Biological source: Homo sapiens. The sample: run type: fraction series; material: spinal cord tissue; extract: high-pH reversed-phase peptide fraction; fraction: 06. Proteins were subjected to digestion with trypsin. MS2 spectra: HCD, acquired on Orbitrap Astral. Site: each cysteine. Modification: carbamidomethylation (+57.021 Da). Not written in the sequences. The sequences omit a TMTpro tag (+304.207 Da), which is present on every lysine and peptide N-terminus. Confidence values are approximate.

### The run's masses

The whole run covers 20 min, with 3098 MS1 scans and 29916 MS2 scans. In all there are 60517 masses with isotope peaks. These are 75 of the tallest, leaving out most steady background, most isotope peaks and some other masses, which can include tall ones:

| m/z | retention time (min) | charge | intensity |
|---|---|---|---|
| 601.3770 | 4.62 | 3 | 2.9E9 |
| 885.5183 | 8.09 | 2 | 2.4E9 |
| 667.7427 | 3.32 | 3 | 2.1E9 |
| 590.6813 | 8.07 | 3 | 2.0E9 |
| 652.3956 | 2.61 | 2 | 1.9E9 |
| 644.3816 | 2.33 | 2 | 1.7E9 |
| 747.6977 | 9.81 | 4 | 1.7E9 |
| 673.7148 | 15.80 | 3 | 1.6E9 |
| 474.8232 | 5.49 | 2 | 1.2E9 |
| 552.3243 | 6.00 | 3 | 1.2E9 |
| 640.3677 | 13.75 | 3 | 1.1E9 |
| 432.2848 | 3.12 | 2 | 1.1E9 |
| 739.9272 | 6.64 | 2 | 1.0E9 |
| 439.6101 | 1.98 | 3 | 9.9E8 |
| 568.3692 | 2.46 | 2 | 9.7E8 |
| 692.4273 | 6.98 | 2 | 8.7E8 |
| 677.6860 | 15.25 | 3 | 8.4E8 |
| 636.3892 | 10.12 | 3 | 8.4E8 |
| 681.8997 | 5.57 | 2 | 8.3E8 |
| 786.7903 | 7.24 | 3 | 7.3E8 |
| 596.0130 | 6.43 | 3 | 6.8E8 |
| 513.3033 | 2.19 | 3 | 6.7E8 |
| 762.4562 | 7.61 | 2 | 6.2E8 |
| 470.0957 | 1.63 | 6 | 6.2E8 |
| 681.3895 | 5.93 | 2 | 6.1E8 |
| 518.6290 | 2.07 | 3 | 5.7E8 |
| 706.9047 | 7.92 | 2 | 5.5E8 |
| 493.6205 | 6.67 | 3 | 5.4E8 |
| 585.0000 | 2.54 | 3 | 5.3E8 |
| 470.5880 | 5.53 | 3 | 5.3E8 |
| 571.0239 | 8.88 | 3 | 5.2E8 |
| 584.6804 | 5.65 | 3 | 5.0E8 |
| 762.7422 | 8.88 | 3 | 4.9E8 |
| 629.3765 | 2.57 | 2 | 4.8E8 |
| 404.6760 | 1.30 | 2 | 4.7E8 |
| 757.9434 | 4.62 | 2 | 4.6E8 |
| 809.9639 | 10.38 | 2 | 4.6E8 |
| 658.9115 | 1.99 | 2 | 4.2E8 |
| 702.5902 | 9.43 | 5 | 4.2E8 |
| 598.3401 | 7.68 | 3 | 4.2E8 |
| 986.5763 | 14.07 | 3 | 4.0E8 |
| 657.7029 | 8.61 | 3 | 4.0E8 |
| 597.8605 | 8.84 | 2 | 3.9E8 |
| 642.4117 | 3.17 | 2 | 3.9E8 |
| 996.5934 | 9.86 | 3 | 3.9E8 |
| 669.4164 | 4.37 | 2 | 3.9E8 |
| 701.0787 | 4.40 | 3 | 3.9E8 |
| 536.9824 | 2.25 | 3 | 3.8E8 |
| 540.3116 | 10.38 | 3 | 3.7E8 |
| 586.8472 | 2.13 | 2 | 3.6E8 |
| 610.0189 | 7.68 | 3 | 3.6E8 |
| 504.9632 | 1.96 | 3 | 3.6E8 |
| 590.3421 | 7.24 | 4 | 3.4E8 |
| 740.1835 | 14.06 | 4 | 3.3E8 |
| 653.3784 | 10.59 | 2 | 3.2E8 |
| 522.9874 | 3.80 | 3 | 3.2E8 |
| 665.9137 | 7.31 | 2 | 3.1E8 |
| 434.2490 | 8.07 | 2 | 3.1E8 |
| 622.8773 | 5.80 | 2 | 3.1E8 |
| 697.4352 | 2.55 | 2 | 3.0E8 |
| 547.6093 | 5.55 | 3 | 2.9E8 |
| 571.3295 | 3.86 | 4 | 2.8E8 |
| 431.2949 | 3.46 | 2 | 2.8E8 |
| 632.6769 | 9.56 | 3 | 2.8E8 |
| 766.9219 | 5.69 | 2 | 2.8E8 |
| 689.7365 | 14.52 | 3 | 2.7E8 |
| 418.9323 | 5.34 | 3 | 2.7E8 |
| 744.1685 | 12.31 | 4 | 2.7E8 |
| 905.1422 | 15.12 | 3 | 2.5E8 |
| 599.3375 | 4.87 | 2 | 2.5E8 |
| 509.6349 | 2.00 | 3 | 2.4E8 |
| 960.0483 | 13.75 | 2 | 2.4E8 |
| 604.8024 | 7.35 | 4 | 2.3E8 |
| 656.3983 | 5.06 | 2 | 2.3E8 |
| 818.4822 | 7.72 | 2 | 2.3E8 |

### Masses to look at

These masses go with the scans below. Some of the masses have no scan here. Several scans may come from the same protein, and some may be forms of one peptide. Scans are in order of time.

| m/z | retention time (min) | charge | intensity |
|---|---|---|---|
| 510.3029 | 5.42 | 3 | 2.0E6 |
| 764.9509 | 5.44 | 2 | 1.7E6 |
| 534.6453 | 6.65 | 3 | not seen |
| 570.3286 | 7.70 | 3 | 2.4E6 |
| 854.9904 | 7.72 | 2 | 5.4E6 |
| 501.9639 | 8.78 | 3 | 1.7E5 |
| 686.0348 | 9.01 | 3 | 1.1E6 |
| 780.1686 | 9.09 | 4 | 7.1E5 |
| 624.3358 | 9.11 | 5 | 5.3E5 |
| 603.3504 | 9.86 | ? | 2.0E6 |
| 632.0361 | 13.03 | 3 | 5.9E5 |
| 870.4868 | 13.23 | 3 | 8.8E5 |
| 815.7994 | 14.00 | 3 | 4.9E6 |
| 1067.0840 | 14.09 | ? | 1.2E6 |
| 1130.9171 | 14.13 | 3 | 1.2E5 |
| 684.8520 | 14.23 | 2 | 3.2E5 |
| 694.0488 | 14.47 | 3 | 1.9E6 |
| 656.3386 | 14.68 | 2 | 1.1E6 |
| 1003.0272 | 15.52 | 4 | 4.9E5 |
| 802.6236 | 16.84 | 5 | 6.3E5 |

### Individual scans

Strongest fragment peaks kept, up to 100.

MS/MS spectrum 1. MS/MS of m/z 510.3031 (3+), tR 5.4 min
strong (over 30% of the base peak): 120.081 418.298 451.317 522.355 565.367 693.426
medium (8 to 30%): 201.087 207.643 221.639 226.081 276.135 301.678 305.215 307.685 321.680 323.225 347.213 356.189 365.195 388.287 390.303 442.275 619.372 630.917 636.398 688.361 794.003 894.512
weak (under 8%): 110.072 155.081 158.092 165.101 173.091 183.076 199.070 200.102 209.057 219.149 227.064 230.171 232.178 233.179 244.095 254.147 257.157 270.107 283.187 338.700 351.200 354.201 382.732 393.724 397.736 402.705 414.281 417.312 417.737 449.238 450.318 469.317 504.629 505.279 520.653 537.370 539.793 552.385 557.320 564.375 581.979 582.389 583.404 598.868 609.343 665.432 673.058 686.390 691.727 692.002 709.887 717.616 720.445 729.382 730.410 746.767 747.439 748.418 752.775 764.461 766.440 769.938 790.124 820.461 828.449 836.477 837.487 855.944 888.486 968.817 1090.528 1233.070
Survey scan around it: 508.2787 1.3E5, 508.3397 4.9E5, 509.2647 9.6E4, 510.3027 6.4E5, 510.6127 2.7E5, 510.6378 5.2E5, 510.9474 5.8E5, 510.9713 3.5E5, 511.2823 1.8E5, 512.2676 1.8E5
Ions assigned:
418.298	b1
120.081	immonium F
451.317	y1
565.367	b2
522.355	y2
693.426	b3
636.398	y3
305.215	intact tag
390.303	a1
619.372	y3-NH3
276.135	int. FQ
201.087	int. AE
748.418	y4-NH3
747.439	b4-NH3
173.091	int. AE-CO
764.461	b4
837.487	y5 isotope
537.370	a2
836.477	y5
183.076	int. AE-H2O
665.432	a3
200.102	int. QA
504.629	p-NH3+++
Candidates, best first:
- IFQAENAK - 99%
Source protein: Exocyst complex component 8 (EXOC8, Q8IYI6)

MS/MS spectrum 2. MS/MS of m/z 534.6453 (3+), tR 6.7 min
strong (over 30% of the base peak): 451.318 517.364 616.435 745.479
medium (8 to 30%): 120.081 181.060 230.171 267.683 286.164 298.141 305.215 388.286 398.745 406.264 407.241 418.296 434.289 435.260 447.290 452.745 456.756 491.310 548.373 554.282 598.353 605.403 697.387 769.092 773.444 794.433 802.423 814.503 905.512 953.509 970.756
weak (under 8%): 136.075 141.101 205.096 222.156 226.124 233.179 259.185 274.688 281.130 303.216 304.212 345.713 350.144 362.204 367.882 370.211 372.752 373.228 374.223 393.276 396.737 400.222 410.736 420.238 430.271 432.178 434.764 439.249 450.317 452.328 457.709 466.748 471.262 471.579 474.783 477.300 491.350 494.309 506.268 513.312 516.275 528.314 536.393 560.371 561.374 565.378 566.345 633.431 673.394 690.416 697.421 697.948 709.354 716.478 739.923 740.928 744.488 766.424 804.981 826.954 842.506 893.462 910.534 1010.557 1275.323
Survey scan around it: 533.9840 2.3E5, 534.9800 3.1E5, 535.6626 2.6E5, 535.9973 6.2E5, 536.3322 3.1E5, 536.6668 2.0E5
Ions assigned:
517.364	b2
451.318	y1
616.435	b3
745.479	b4
598.353	y2
434.289	y1-NH3
305.215	intact tag
905.512	b5
418.296	b1
513.312	p-CH4SO+++
697.421	y3
Candidates, best first:
- LVVECVM[+15.9949]K - 99%
Source protein: Fatty acid-binding protein, adipocyte (FABP4, P15090)

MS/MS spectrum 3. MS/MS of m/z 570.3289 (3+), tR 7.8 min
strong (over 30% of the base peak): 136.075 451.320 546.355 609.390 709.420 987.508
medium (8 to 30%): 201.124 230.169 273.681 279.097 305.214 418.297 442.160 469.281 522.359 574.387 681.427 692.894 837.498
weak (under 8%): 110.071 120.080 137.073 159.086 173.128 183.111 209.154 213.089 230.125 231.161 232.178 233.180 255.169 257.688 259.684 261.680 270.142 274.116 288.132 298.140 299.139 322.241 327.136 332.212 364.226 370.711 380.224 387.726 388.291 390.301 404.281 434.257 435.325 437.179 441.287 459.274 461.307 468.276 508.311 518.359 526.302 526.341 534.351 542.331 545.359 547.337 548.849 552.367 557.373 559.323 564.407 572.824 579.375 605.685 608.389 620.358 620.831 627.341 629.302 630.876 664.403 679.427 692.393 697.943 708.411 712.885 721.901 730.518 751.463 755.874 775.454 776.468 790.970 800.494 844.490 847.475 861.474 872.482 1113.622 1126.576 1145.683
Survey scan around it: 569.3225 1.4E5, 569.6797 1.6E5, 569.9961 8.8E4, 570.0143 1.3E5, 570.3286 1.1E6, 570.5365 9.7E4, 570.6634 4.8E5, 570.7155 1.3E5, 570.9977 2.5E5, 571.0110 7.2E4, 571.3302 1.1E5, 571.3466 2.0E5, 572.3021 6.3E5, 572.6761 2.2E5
Ions assigned:
136.075	immonium Y
546.355	b2
609.390	y3
451.320	y1
709.420	b3
987.508	b5
522.359	y2
418.297	b1
305.214	intact tag
201.124	int. IS
279.097	int. YD
681.427	a3
442.160	int. YYD
837.498	y5
183.111	int. IS-H2O
692.393	b3-NH3
844.490	a4
518.359	a2
299.139	int. YY-CO
173.128	int. IS-CO
327.136	int. YY
390.301	a1
872.482	b4
261.680	y2++
Candidates, best first:
- LQYYDISAK - 99%
Source protein: GTP-binding nuclear protein Ran (RAN, P62826)

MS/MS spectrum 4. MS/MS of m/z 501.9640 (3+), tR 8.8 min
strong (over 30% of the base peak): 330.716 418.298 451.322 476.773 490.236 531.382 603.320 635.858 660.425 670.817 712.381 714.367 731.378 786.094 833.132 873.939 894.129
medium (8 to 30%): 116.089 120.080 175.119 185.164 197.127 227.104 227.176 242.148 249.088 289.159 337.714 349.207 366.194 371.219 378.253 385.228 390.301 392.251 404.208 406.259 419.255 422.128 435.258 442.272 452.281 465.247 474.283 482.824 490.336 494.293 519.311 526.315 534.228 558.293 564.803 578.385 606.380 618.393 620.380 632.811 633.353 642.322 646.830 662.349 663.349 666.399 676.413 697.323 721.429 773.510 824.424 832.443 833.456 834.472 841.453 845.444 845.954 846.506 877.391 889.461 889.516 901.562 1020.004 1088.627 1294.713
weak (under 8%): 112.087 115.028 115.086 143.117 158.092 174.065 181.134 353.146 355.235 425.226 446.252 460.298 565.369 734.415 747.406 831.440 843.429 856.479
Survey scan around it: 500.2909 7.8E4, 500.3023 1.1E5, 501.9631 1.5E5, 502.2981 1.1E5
Ions assigned:
490.236	y4
603.320	y5
660.425	b3
418.298	b1
531.382	b2
731.378	y6
175.119	y1
390.301	a1
773.510	b4
366.194	y6++
901.562	b5
289.159	y2
158.092	y1-NH3
112.087	immonium R-NH3
355.235	int. LQI
Candidates, best first:
- LLELQISNNR - 99%
Source protein: Ribonuclease inhibitor (RNH1, P13489)

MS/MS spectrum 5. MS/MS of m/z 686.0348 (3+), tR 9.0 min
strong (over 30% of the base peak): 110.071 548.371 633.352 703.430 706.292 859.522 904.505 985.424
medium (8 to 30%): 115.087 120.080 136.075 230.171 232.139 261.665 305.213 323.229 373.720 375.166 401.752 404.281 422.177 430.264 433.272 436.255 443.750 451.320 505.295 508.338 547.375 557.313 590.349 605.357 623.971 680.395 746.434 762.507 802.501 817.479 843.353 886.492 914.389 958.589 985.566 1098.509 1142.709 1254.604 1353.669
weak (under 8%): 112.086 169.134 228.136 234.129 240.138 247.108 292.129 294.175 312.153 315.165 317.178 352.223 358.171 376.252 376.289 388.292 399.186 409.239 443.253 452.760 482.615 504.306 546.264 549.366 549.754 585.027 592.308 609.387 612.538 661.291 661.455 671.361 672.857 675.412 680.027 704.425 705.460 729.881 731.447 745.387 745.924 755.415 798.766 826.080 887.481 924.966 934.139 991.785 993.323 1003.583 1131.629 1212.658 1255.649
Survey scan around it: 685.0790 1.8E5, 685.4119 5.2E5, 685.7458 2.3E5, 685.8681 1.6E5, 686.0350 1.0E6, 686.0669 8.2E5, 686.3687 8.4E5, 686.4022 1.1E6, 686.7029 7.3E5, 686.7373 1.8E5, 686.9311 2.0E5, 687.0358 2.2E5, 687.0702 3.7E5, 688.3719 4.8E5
Ions assigned:
859.522	b6
985.424	y9
703.430	b4
706.292	y6
110.071	immonium H
914.389	y8
590.349	b3
958.589	b7
843.353	y7
305.213	intact tag
1254.604	y12
802.501	b5
422.177	y7++
404.281	b1
1353.669	y13
1098.509	y10
1142.709	b9
232.139	y2
680.027	p-H2O+++
546.264	y5
549.754	y10++
376.289	a1
112.086	immonium R-NH3
Candidates, best first:
- VGELVGVLAAHCQGEGR - 99%
Source protein: Unconventional myosin-Ig (MYO1G, B0I1T2)

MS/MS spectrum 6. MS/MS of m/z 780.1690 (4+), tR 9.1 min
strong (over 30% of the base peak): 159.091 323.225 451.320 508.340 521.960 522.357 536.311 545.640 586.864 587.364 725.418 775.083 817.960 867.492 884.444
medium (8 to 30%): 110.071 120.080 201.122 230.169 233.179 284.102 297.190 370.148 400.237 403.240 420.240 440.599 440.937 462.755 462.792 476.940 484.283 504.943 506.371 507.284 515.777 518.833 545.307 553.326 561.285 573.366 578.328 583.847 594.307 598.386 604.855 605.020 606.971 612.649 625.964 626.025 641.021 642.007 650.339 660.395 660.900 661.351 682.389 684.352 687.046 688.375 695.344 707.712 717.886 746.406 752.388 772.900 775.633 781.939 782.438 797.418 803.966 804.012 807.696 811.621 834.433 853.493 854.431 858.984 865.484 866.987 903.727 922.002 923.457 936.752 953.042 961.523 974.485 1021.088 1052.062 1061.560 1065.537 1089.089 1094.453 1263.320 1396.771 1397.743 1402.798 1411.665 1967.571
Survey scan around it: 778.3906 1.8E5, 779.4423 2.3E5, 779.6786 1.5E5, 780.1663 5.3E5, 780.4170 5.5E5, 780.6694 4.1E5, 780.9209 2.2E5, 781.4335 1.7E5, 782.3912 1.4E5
Ions assigned:
817.960	b9++
451.320	y1
545.640	b9+++
867.492	b10++
521.960	b8+++
884.444	y5
522.357	y2
159.091	immonium W
587.364	b5++
725.418	b7++
782.438	b8++
660.900	b6++
110.071	immonium H
682.389	y3
201.122	int. SI
518.833	b4++
797.418	y4
440.937	b6+++
707.712	b13+++
1052.062	b13-H2O++
120.080	immonium F
858.984	b10-NH3++
Candidates, best first:
- KGELHFENAVWNSISDCAK - 99%
Source protein: Serine/threonine-protein kinase 33 (STK33, Q9BYT3)

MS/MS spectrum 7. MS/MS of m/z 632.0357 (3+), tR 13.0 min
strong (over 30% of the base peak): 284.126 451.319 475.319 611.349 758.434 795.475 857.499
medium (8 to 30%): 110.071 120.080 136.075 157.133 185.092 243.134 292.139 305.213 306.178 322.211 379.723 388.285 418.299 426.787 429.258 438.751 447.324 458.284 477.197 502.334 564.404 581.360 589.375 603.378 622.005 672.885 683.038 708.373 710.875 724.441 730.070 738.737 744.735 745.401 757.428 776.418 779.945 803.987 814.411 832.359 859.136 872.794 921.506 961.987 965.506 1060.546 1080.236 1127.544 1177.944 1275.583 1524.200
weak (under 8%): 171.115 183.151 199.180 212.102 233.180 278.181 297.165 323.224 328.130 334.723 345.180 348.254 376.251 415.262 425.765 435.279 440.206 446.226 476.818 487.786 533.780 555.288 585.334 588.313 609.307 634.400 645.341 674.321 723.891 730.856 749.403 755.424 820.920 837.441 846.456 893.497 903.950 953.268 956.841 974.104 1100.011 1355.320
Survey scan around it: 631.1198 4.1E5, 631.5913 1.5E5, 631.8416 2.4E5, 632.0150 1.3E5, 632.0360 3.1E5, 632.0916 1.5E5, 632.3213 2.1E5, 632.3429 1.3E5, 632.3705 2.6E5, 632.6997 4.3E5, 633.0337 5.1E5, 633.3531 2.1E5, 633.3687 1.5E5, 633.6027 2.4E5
Ions assigned:
758.434	b5
475.319	b2
451.319	y1
611.349	y2
857.499	b6
795.475	y4
284.126	int. PAD
306.178	y2++
724.441	y3
305.213	intact tag
447.324	a2
348.254	a1
376.251	b1
Candidates, best first:
- AVPADVLEALCK - 99%
Source protein: Isoform 2 of Hydroxyacylglutathione hydrolase-like protein (HAGHL, Q6PII5-2)

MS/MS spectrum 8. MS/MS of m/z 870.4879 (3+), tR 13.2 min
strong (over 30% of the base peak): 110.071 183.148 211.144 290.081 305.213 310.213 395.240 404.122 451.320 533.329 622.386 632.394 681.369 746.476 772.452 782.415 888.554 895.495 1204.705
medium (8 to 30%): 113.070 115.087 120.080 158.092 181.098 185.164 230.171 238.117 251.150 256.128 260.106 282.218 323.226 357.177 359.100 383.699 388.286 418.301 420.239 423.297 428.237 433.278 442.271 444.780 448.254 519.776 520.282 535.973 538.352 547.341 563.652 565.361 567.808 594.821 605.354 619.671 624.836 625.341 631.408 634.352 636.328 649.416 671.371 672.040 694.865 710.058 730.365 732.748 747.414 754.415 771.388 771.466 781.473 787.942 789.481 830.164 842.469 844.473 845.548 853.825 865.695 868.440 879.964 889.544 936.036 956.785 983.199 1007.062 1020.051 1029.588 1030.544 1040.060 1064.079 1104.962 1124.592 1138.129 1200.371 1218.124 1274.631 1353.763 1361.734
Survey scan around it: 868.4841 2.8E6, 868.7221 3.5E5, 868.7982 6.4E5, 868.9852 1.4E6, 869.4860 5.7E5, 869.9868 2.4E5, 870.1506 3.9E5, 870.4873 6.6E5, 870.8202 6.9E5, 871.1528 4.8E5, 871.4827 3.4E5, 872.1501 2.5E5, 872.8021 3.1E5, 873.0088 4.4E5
Ions assigned:
632.394	b3
895.495	y5
305.213	intact tag
310.213	int. PIV
782.415	y4
622.386	y3
533.329	b2
451.320	y1
1204.705	y8
565.361	y2
771.466	b4-NH3
1274.631	b8-NH3
1029.588	b6-H2O
423.297	int. IPIV
448.254	y5++
420.239	b1
605.354	y3-NH3
Candidates, best first:
- DLVRVCEN[+0.9840]IPIVLCGNK as its M+1 isotope - 85%
- DLVRVCENIPIVLCGNK as its M+2 isotope - 5%
Source protein: GTP-binding nuclear protein Ran (RAN, P62826)

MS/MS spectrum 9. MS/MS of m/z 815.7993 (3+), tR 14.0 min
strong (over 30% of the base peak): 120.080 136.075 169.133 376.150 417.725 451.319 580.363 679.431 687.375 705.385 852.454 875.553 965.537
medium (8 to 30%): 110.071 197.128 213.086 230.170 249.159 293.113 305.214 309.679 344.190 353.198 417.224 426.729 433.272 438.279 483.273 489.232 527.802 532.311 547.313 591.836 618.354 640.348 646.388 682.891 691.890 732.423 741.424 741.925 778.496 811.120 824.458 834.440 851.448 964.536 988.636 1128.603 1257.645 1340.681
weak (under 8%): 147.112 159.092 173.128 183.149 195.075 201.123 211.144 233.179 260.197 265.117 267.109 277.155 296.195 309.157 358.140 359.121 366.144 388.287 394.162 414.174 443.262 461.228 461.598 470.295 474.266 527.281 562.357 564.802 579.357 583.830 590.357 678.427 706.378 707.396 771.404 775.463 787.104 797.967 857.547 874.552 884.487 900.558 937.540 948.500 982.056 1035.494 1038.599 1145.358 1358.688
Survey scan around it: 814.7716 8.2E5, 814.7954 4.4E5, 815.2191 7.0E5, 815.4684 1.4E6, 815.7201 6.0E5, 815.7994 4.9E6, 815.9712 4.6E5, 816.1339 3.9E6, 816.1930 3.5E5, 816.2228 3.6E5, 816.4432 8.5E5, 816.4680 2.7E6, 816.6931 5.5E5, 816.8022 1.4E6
Ions assigned:
965.537	b6
875.553	y5
852.454	b5
136.075	immonium Y
679.431	y3
120.080	immonium F
451.319	y1
580.363	y2
376.150	int. YET-H2O
687.375	b4-H2O
169.133	int. PV-CO
705.385	b4
197.128	int. PV
293.113	int. YE
438.279	y5++
988.636	y6
1128.603	b7
305.214	intact tag
618.354	b3
1340.681	b9-H2O
834.440	b5-H2O
778.496	y4
433.272	b1
547.313	b2
732.423	y10-NH3++
249.159	int. LY-CO
824.458	a5
1257.645	b8
201.123	int. TV
562.357	y2-H2O
211.144	int. LP
296.195	int. PVV
394.162	int. YET
265.117	int. YE-CO
937.540	a6
277.155	int. LY
1358.688	b9
857.547	y5-H2O
183.149	int. LP-CO
173.128	int. TV-CO
590.357	a3
Candidates, best first:
- QNASFLYETVLPVVEK - 99%
Source protein: Exocyst complex component 8 (EXOC8, Q8IYI6)

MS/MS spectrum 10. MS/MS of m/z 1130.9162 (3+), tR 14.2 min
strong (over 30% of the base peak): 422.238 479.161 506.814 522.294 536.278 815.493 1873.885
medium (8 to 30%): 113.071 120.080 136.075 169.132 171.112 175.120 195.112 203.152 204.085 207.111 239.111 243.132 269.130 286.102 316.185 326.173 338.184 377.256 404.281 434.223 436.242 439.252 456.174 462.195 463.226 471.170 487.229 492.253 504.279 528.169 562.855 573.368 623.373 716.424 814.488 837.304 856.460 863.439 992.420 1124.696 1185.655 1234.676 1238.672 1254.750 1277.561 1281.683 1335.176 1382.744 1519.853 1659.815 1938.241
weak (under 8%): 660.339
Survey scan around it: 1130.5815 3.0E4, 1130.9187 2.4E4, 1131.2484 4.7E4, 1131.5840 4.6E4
Ions assigned:
815.493	b5
422.238	int. PPLN
536.278	y4
1124.696	b8
1281.683	y11
716.424	b4
136.075	immonium Y
316.185	y5-H2O++
175.120	y1
1382.744	y12
439.252	int. PVLE
338.184	y2
Candidates, best first:
- NSLPVPVLETYNTCDTPPPLNNLTPYR as its M+1 isotope - 90%
Source protein: Actin-binding protein WASF2 (WASF2, Q9Y6W5)

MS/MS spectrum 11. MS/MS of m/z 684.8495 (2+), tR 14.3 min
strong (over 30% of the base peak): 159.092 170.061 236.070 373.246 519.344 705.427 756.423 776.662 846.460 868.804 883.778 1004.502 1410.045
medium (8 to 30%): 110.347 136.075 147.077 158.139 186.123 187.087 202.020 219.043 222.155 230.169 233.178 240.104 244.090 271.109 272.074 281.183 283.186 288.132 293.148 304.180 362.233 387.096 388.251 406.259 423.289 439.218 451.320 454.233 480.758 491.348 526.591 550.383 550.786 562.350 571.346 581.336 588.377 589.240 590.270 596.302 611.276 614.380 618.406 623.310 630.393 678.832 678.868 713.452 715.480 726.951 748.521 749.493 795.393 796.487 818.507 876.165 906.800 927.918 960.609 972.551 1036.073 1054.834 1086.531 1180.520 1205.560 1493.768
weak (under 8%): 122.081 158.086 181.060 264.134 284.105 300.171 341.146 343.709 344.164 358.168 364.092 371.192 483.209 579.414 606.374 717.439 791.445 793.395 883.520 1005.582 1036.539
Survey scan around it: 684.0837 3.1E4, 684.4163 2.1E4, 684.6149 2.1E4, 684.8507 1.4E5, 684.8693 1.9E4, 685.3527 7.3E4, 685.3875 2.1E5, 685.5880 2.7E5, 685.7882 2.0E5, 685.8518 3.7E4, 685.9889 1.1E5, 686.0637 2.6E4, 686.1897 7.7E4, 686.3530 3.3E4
Ions assigned:
159.092	immonium W
705.427	b3
236.070	y2
519.344	b2
491.348	a2
406.259	b1
818.507	b4
589.240	int. IWEC
Candidates, best first:
- TLWIWECG - 95%
Source protein: Ribonuclease inhibitor (RNH1, P13489)

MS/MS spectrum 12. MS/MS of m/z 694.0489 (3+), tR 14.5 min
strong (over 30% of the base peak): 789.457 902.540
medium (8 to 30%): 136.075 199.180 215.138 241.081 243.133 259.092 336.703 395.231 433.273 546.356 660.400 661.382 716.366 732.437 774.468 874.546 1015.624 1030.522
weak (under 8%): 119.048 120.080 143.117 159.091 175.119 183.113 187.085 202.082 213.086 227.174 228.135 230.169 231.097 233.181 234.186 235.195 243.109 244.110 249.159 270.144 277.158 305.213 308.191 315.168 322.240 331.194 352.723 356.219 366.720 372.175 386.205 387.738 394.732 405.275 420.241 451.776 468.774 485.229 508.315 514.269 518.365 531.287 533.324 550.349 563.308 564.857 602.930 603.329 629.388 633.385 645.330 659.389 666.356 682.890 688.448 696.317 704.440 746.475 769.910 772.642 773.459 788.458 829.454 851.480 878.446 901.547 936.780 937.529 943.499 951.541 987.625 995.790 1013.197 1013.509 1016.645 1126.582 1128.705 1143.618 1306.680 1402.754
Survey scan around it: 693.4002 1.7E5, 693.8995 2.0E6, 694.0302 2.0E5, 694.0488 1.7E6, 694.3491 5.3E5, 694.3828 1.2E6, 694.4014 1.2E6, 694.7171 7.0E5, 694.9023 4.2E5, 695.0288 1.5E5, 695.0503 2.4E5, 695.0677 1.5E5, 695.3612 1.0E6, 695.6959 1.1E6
Ions assigned:
661.382	b3
136.075	immonium Y
774.468	b4
716.366	y6
1030.522	y9
420.241	b1
175.119	y1
937.529	b5
533.324	b2
563.308	y10-H2O++
645.330	y5
829.454	y7
943.499	y8
1143.618	y10
386.205	y3-NH3
746.475	a4
305.213	intact tag
633.385	a3
315.168	int. LSN
1306.680	y11
1126.582	y10-NH3
531.287	y4
Candidates, best first:
- DLQLYLSNLANQIDR - 99%
Source protein: Neuron navigator 1 (NAV1, Q8NEY1)

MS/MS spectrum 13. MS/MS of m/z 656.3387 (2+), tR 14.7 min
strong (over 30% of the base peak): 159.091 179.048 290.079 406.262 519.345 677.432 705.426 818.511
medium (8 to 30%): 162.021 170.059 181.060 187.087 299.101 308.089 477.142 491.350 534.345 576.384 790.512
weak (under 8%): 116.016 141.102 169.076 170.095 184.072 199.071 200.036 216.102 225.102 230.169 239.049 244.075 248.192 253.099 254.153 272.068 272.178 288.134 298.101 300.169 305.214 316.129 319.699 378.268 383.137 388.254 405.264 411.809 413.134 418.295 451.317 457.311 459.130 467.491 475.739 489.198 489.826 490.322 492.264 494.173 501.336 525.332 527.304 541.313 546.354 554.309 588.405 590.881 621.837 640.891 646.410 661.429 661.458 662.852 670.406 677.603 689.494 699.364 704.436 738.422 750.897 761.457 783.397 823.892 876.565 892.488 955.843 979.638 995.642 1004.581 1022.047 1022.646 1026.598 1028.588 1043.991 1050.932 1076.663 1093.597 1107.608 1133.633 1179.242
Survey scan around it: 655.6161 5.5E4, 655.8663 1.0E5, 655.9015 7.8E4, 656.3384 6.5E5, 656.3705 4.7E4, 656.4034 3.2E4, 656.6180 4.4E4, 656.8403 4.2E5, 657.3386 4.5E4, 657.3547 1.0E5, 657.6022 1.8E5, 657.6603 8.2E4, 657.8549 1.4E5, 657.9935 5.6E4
Against scan 11, this peptide measures about 57.02 Da lighter. The peaks in common include scan 11's b1, b2, b3 and b4. Moved by the same mass: scan 11's y2 to 179.048 (y1 here).
Ions assigned:
159.091	immonium W
705.426	b3
519.345	b2
818.511	b4
179.048	y1
290.079	y2-H2O
677.432	a3
406.262	b1
790.512	a4
491.350	a2
308.089	y2
1004.581	b5
272.178	int. LW-CO
501.336	b2-H2O
1133.633	b6
494.173	y3
288.134	int. WE-CO
378.268	a1
316.129	int. WE
300.169	int. LW
305.214	intact tag
Candidates, best first:
- TLWIWEC - 98%
Source protein: Ribonuclease inhibitor (RNH1, P13489)

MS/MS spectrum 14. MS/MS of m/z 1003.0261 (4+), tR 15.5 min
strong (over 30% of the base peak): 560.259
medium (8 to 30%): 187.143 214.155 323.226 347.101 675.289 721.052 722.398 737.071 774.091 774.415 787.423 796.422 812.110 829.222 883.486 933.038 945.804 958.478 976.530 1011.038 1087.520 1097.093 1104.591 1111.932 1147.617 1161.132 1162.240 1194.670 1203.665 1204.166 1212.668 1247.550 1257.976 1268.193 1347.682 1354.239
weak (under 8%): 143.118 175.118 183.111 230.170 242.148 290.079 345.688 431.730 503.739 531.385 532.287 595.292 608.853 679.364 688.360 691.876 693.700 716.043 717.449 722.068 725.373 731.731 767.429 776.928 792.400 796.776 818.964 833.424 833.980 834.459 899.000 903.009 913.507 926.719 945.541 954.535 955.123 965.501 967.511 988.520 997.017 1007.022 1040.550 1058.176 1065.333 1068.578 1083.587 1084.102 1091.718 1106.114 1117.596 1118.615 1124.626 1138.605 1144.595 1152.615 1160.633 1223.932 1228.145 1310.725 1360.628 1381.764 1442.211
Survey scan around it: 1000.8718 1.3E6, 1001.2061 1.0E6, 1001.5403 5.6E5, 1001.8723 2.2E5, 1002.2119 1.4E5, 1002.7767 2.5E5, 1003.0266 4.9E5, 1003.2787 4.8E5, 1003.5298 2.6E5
Ions assigned:
560.259	y4
1204.166	b20++ isotope
958.478	y8
675.289	y5
1203.665	b20++
347.101	int. CEG
1247.550	y10
1087.520	y9
1194.670	b20-H2O++
1118.615	b18++
1360.628	y11
242.148	int. AGL
717.449	b4
175.118	y1
1138.605	b19-NH3++
Candidates, best first:
- TLPTLQELHLSDNLLGDAGLQLLCEGLLDPQCR as its M+2 isotope - 45%
- TLPTLQELHLSDN[+0.9840]LLGDAGLQLLCEGLLDPQCR as its M+1 isotope - 30%
- TLPTLQ[+0.9840]ELHLSDNLLGDAGLQLLCEGLLDPQCR as its M+1 isotope - 10%
Source protein: Ribonuclease inhibitor (RNH1, P13489)

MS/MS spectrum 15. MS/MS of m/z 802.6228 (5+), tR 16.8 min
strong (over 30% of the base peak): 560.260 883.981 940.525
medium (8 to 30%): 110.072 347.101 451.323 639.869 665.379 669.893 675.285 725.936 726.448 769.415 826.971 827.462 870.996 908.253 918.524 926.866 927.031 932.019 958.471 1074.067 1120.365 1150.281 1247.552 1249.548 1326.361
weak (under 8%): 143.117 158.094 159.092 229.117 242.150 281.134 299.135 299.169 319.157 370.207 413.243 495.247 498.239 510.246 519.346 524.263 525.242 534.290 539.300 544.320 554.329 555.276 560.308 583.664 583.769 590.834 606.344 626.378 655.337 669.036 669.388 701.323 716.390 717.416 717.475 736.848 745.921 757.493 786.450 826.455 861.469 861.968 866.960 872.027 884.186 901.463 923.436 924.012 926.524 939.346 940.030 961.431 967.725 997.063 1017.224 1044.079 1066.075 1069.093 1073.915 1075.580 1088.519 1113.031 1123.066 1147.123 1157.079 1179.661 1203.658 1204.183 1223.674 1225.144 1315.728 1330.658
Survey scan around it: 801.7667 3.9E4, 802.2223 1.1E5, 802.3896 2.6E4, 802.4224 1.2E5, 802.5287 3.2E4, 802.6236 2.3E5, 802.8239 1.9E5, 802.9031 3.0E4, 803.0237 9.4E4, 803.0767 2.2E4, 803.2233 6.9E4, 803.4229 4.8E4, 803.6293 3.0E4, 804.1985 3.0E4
Ions assigned:
560.260	y4
940.525	b14++
883.981	b13++
958.471	y8
675.285	y5
669.893	b9++ isotope
110.072	immonium H
725.936	b10++
1074.067	b17-H2O++
347.101	int. CEG
932.019	b14-NH3++
826.971	b12++
1247.552	y10
519.346	b2
1147.123	b19++
1315.728	b22-NH3++
370.207	int. AGLQ
997.063	b15++
669.388	b9++
299.169	int. GLQ
901.463	y7
242.150	int. AGL
1203.658	b20++
158.094	y1-NH3
717.416	b10-NH3++
Candidates, best first:
- TLPTLQELHLSDNLLGDAGLQLLCEGLLDPQCR as its M+2 isotope - 90%
Source protein: Ribonuclease inhibitor (RNH1, P13489)

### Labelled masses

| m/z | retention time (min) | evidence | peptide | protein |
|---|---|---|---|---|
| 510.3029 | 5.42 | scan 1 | IFQAENAK | EXOC8 |
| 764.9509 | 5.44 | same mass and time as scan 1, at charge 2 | IFQAENAK | EXOC8 |
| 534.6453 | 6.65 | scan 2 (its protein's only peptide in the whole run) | LVVECVM[+15.9949]K | FABP4 (rests on one peptide) |
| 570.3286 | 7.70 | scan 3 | LQYYDISAK | RAN |
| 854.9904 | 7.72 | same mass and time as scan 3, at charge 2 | LQYYDISAK | RAN |
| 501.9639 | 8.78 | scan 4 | LLELQISNNR | RNH1 |
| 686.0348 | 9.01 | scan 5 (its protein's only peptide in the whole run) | VGELVGVLAAHCQGEGR | MYO1G (rests on one peptide) |
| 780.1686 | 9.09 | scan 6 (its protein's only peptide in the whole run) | KGELHFENAVWNSISDCAK | STK33 (rests on one peptide) |
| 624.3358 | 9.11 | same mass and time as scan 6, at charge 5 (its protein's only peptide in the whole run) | KGELHFENAVWNSISDCAK | STK33 (rests on one peptide) |
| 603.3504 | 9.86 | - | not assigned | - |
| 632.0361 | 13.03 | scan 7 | AVPADVLEALCK | HAGHL |
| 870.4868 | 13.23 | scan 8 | DLVRVCEN[+0.9840]IPIVLCGNK as its M+1 isotope | RAN |
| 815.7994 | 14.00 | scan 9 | QNASFLYETVLPVVEK | EXOC8 |
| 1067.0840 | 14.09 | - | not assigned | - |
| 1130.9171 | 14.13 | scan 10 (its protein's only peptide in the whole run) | NSLPVPVLETYNTCDTPPPLNNLTPYR as its M+1 isotope | WASF2 (rests on one peptide) |
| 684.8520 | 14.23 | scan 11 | TLWIWECG | RNH1 |
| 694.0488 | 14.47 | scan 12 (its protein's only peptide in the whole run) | DLQLYLSNLANQIDR | NAV1 (rests on one peptide) |
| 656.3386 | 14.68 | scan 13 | TLWIWEC | RNH1 |
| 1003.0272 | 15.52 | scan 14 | TLPTLQELHLSDNLLGDAGLQLLCEGLLDPQCR as its M+2 isotope (uncertain) | RNH1 |
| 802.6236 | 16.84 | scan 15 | TLPTLQELHLSDNLLGDAGLQLLCEGLLDPQCR as its M+2 isotope | RNH1 |

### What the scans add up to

- Scans 1 and 9: 2 peptides of Exocyst complex component 8 (EXOC8, Q8IYI6). These scans cover residues 261-268 and 676-691 of its 725 residues.
- Scans 3 and 8: 2 peptides of GTP-binding nuclear protein Ran (RAN, P62826). These scans cover residues 107-123 and 144-152 of its 216 residues.
- Scans 4, 11, 13, 14 and 15: 4 peptides of Ribonuclease inhibitor (RNH1, P13489). These scans cover residues 111-143, 260-267 and 343-352 of its 461 residues.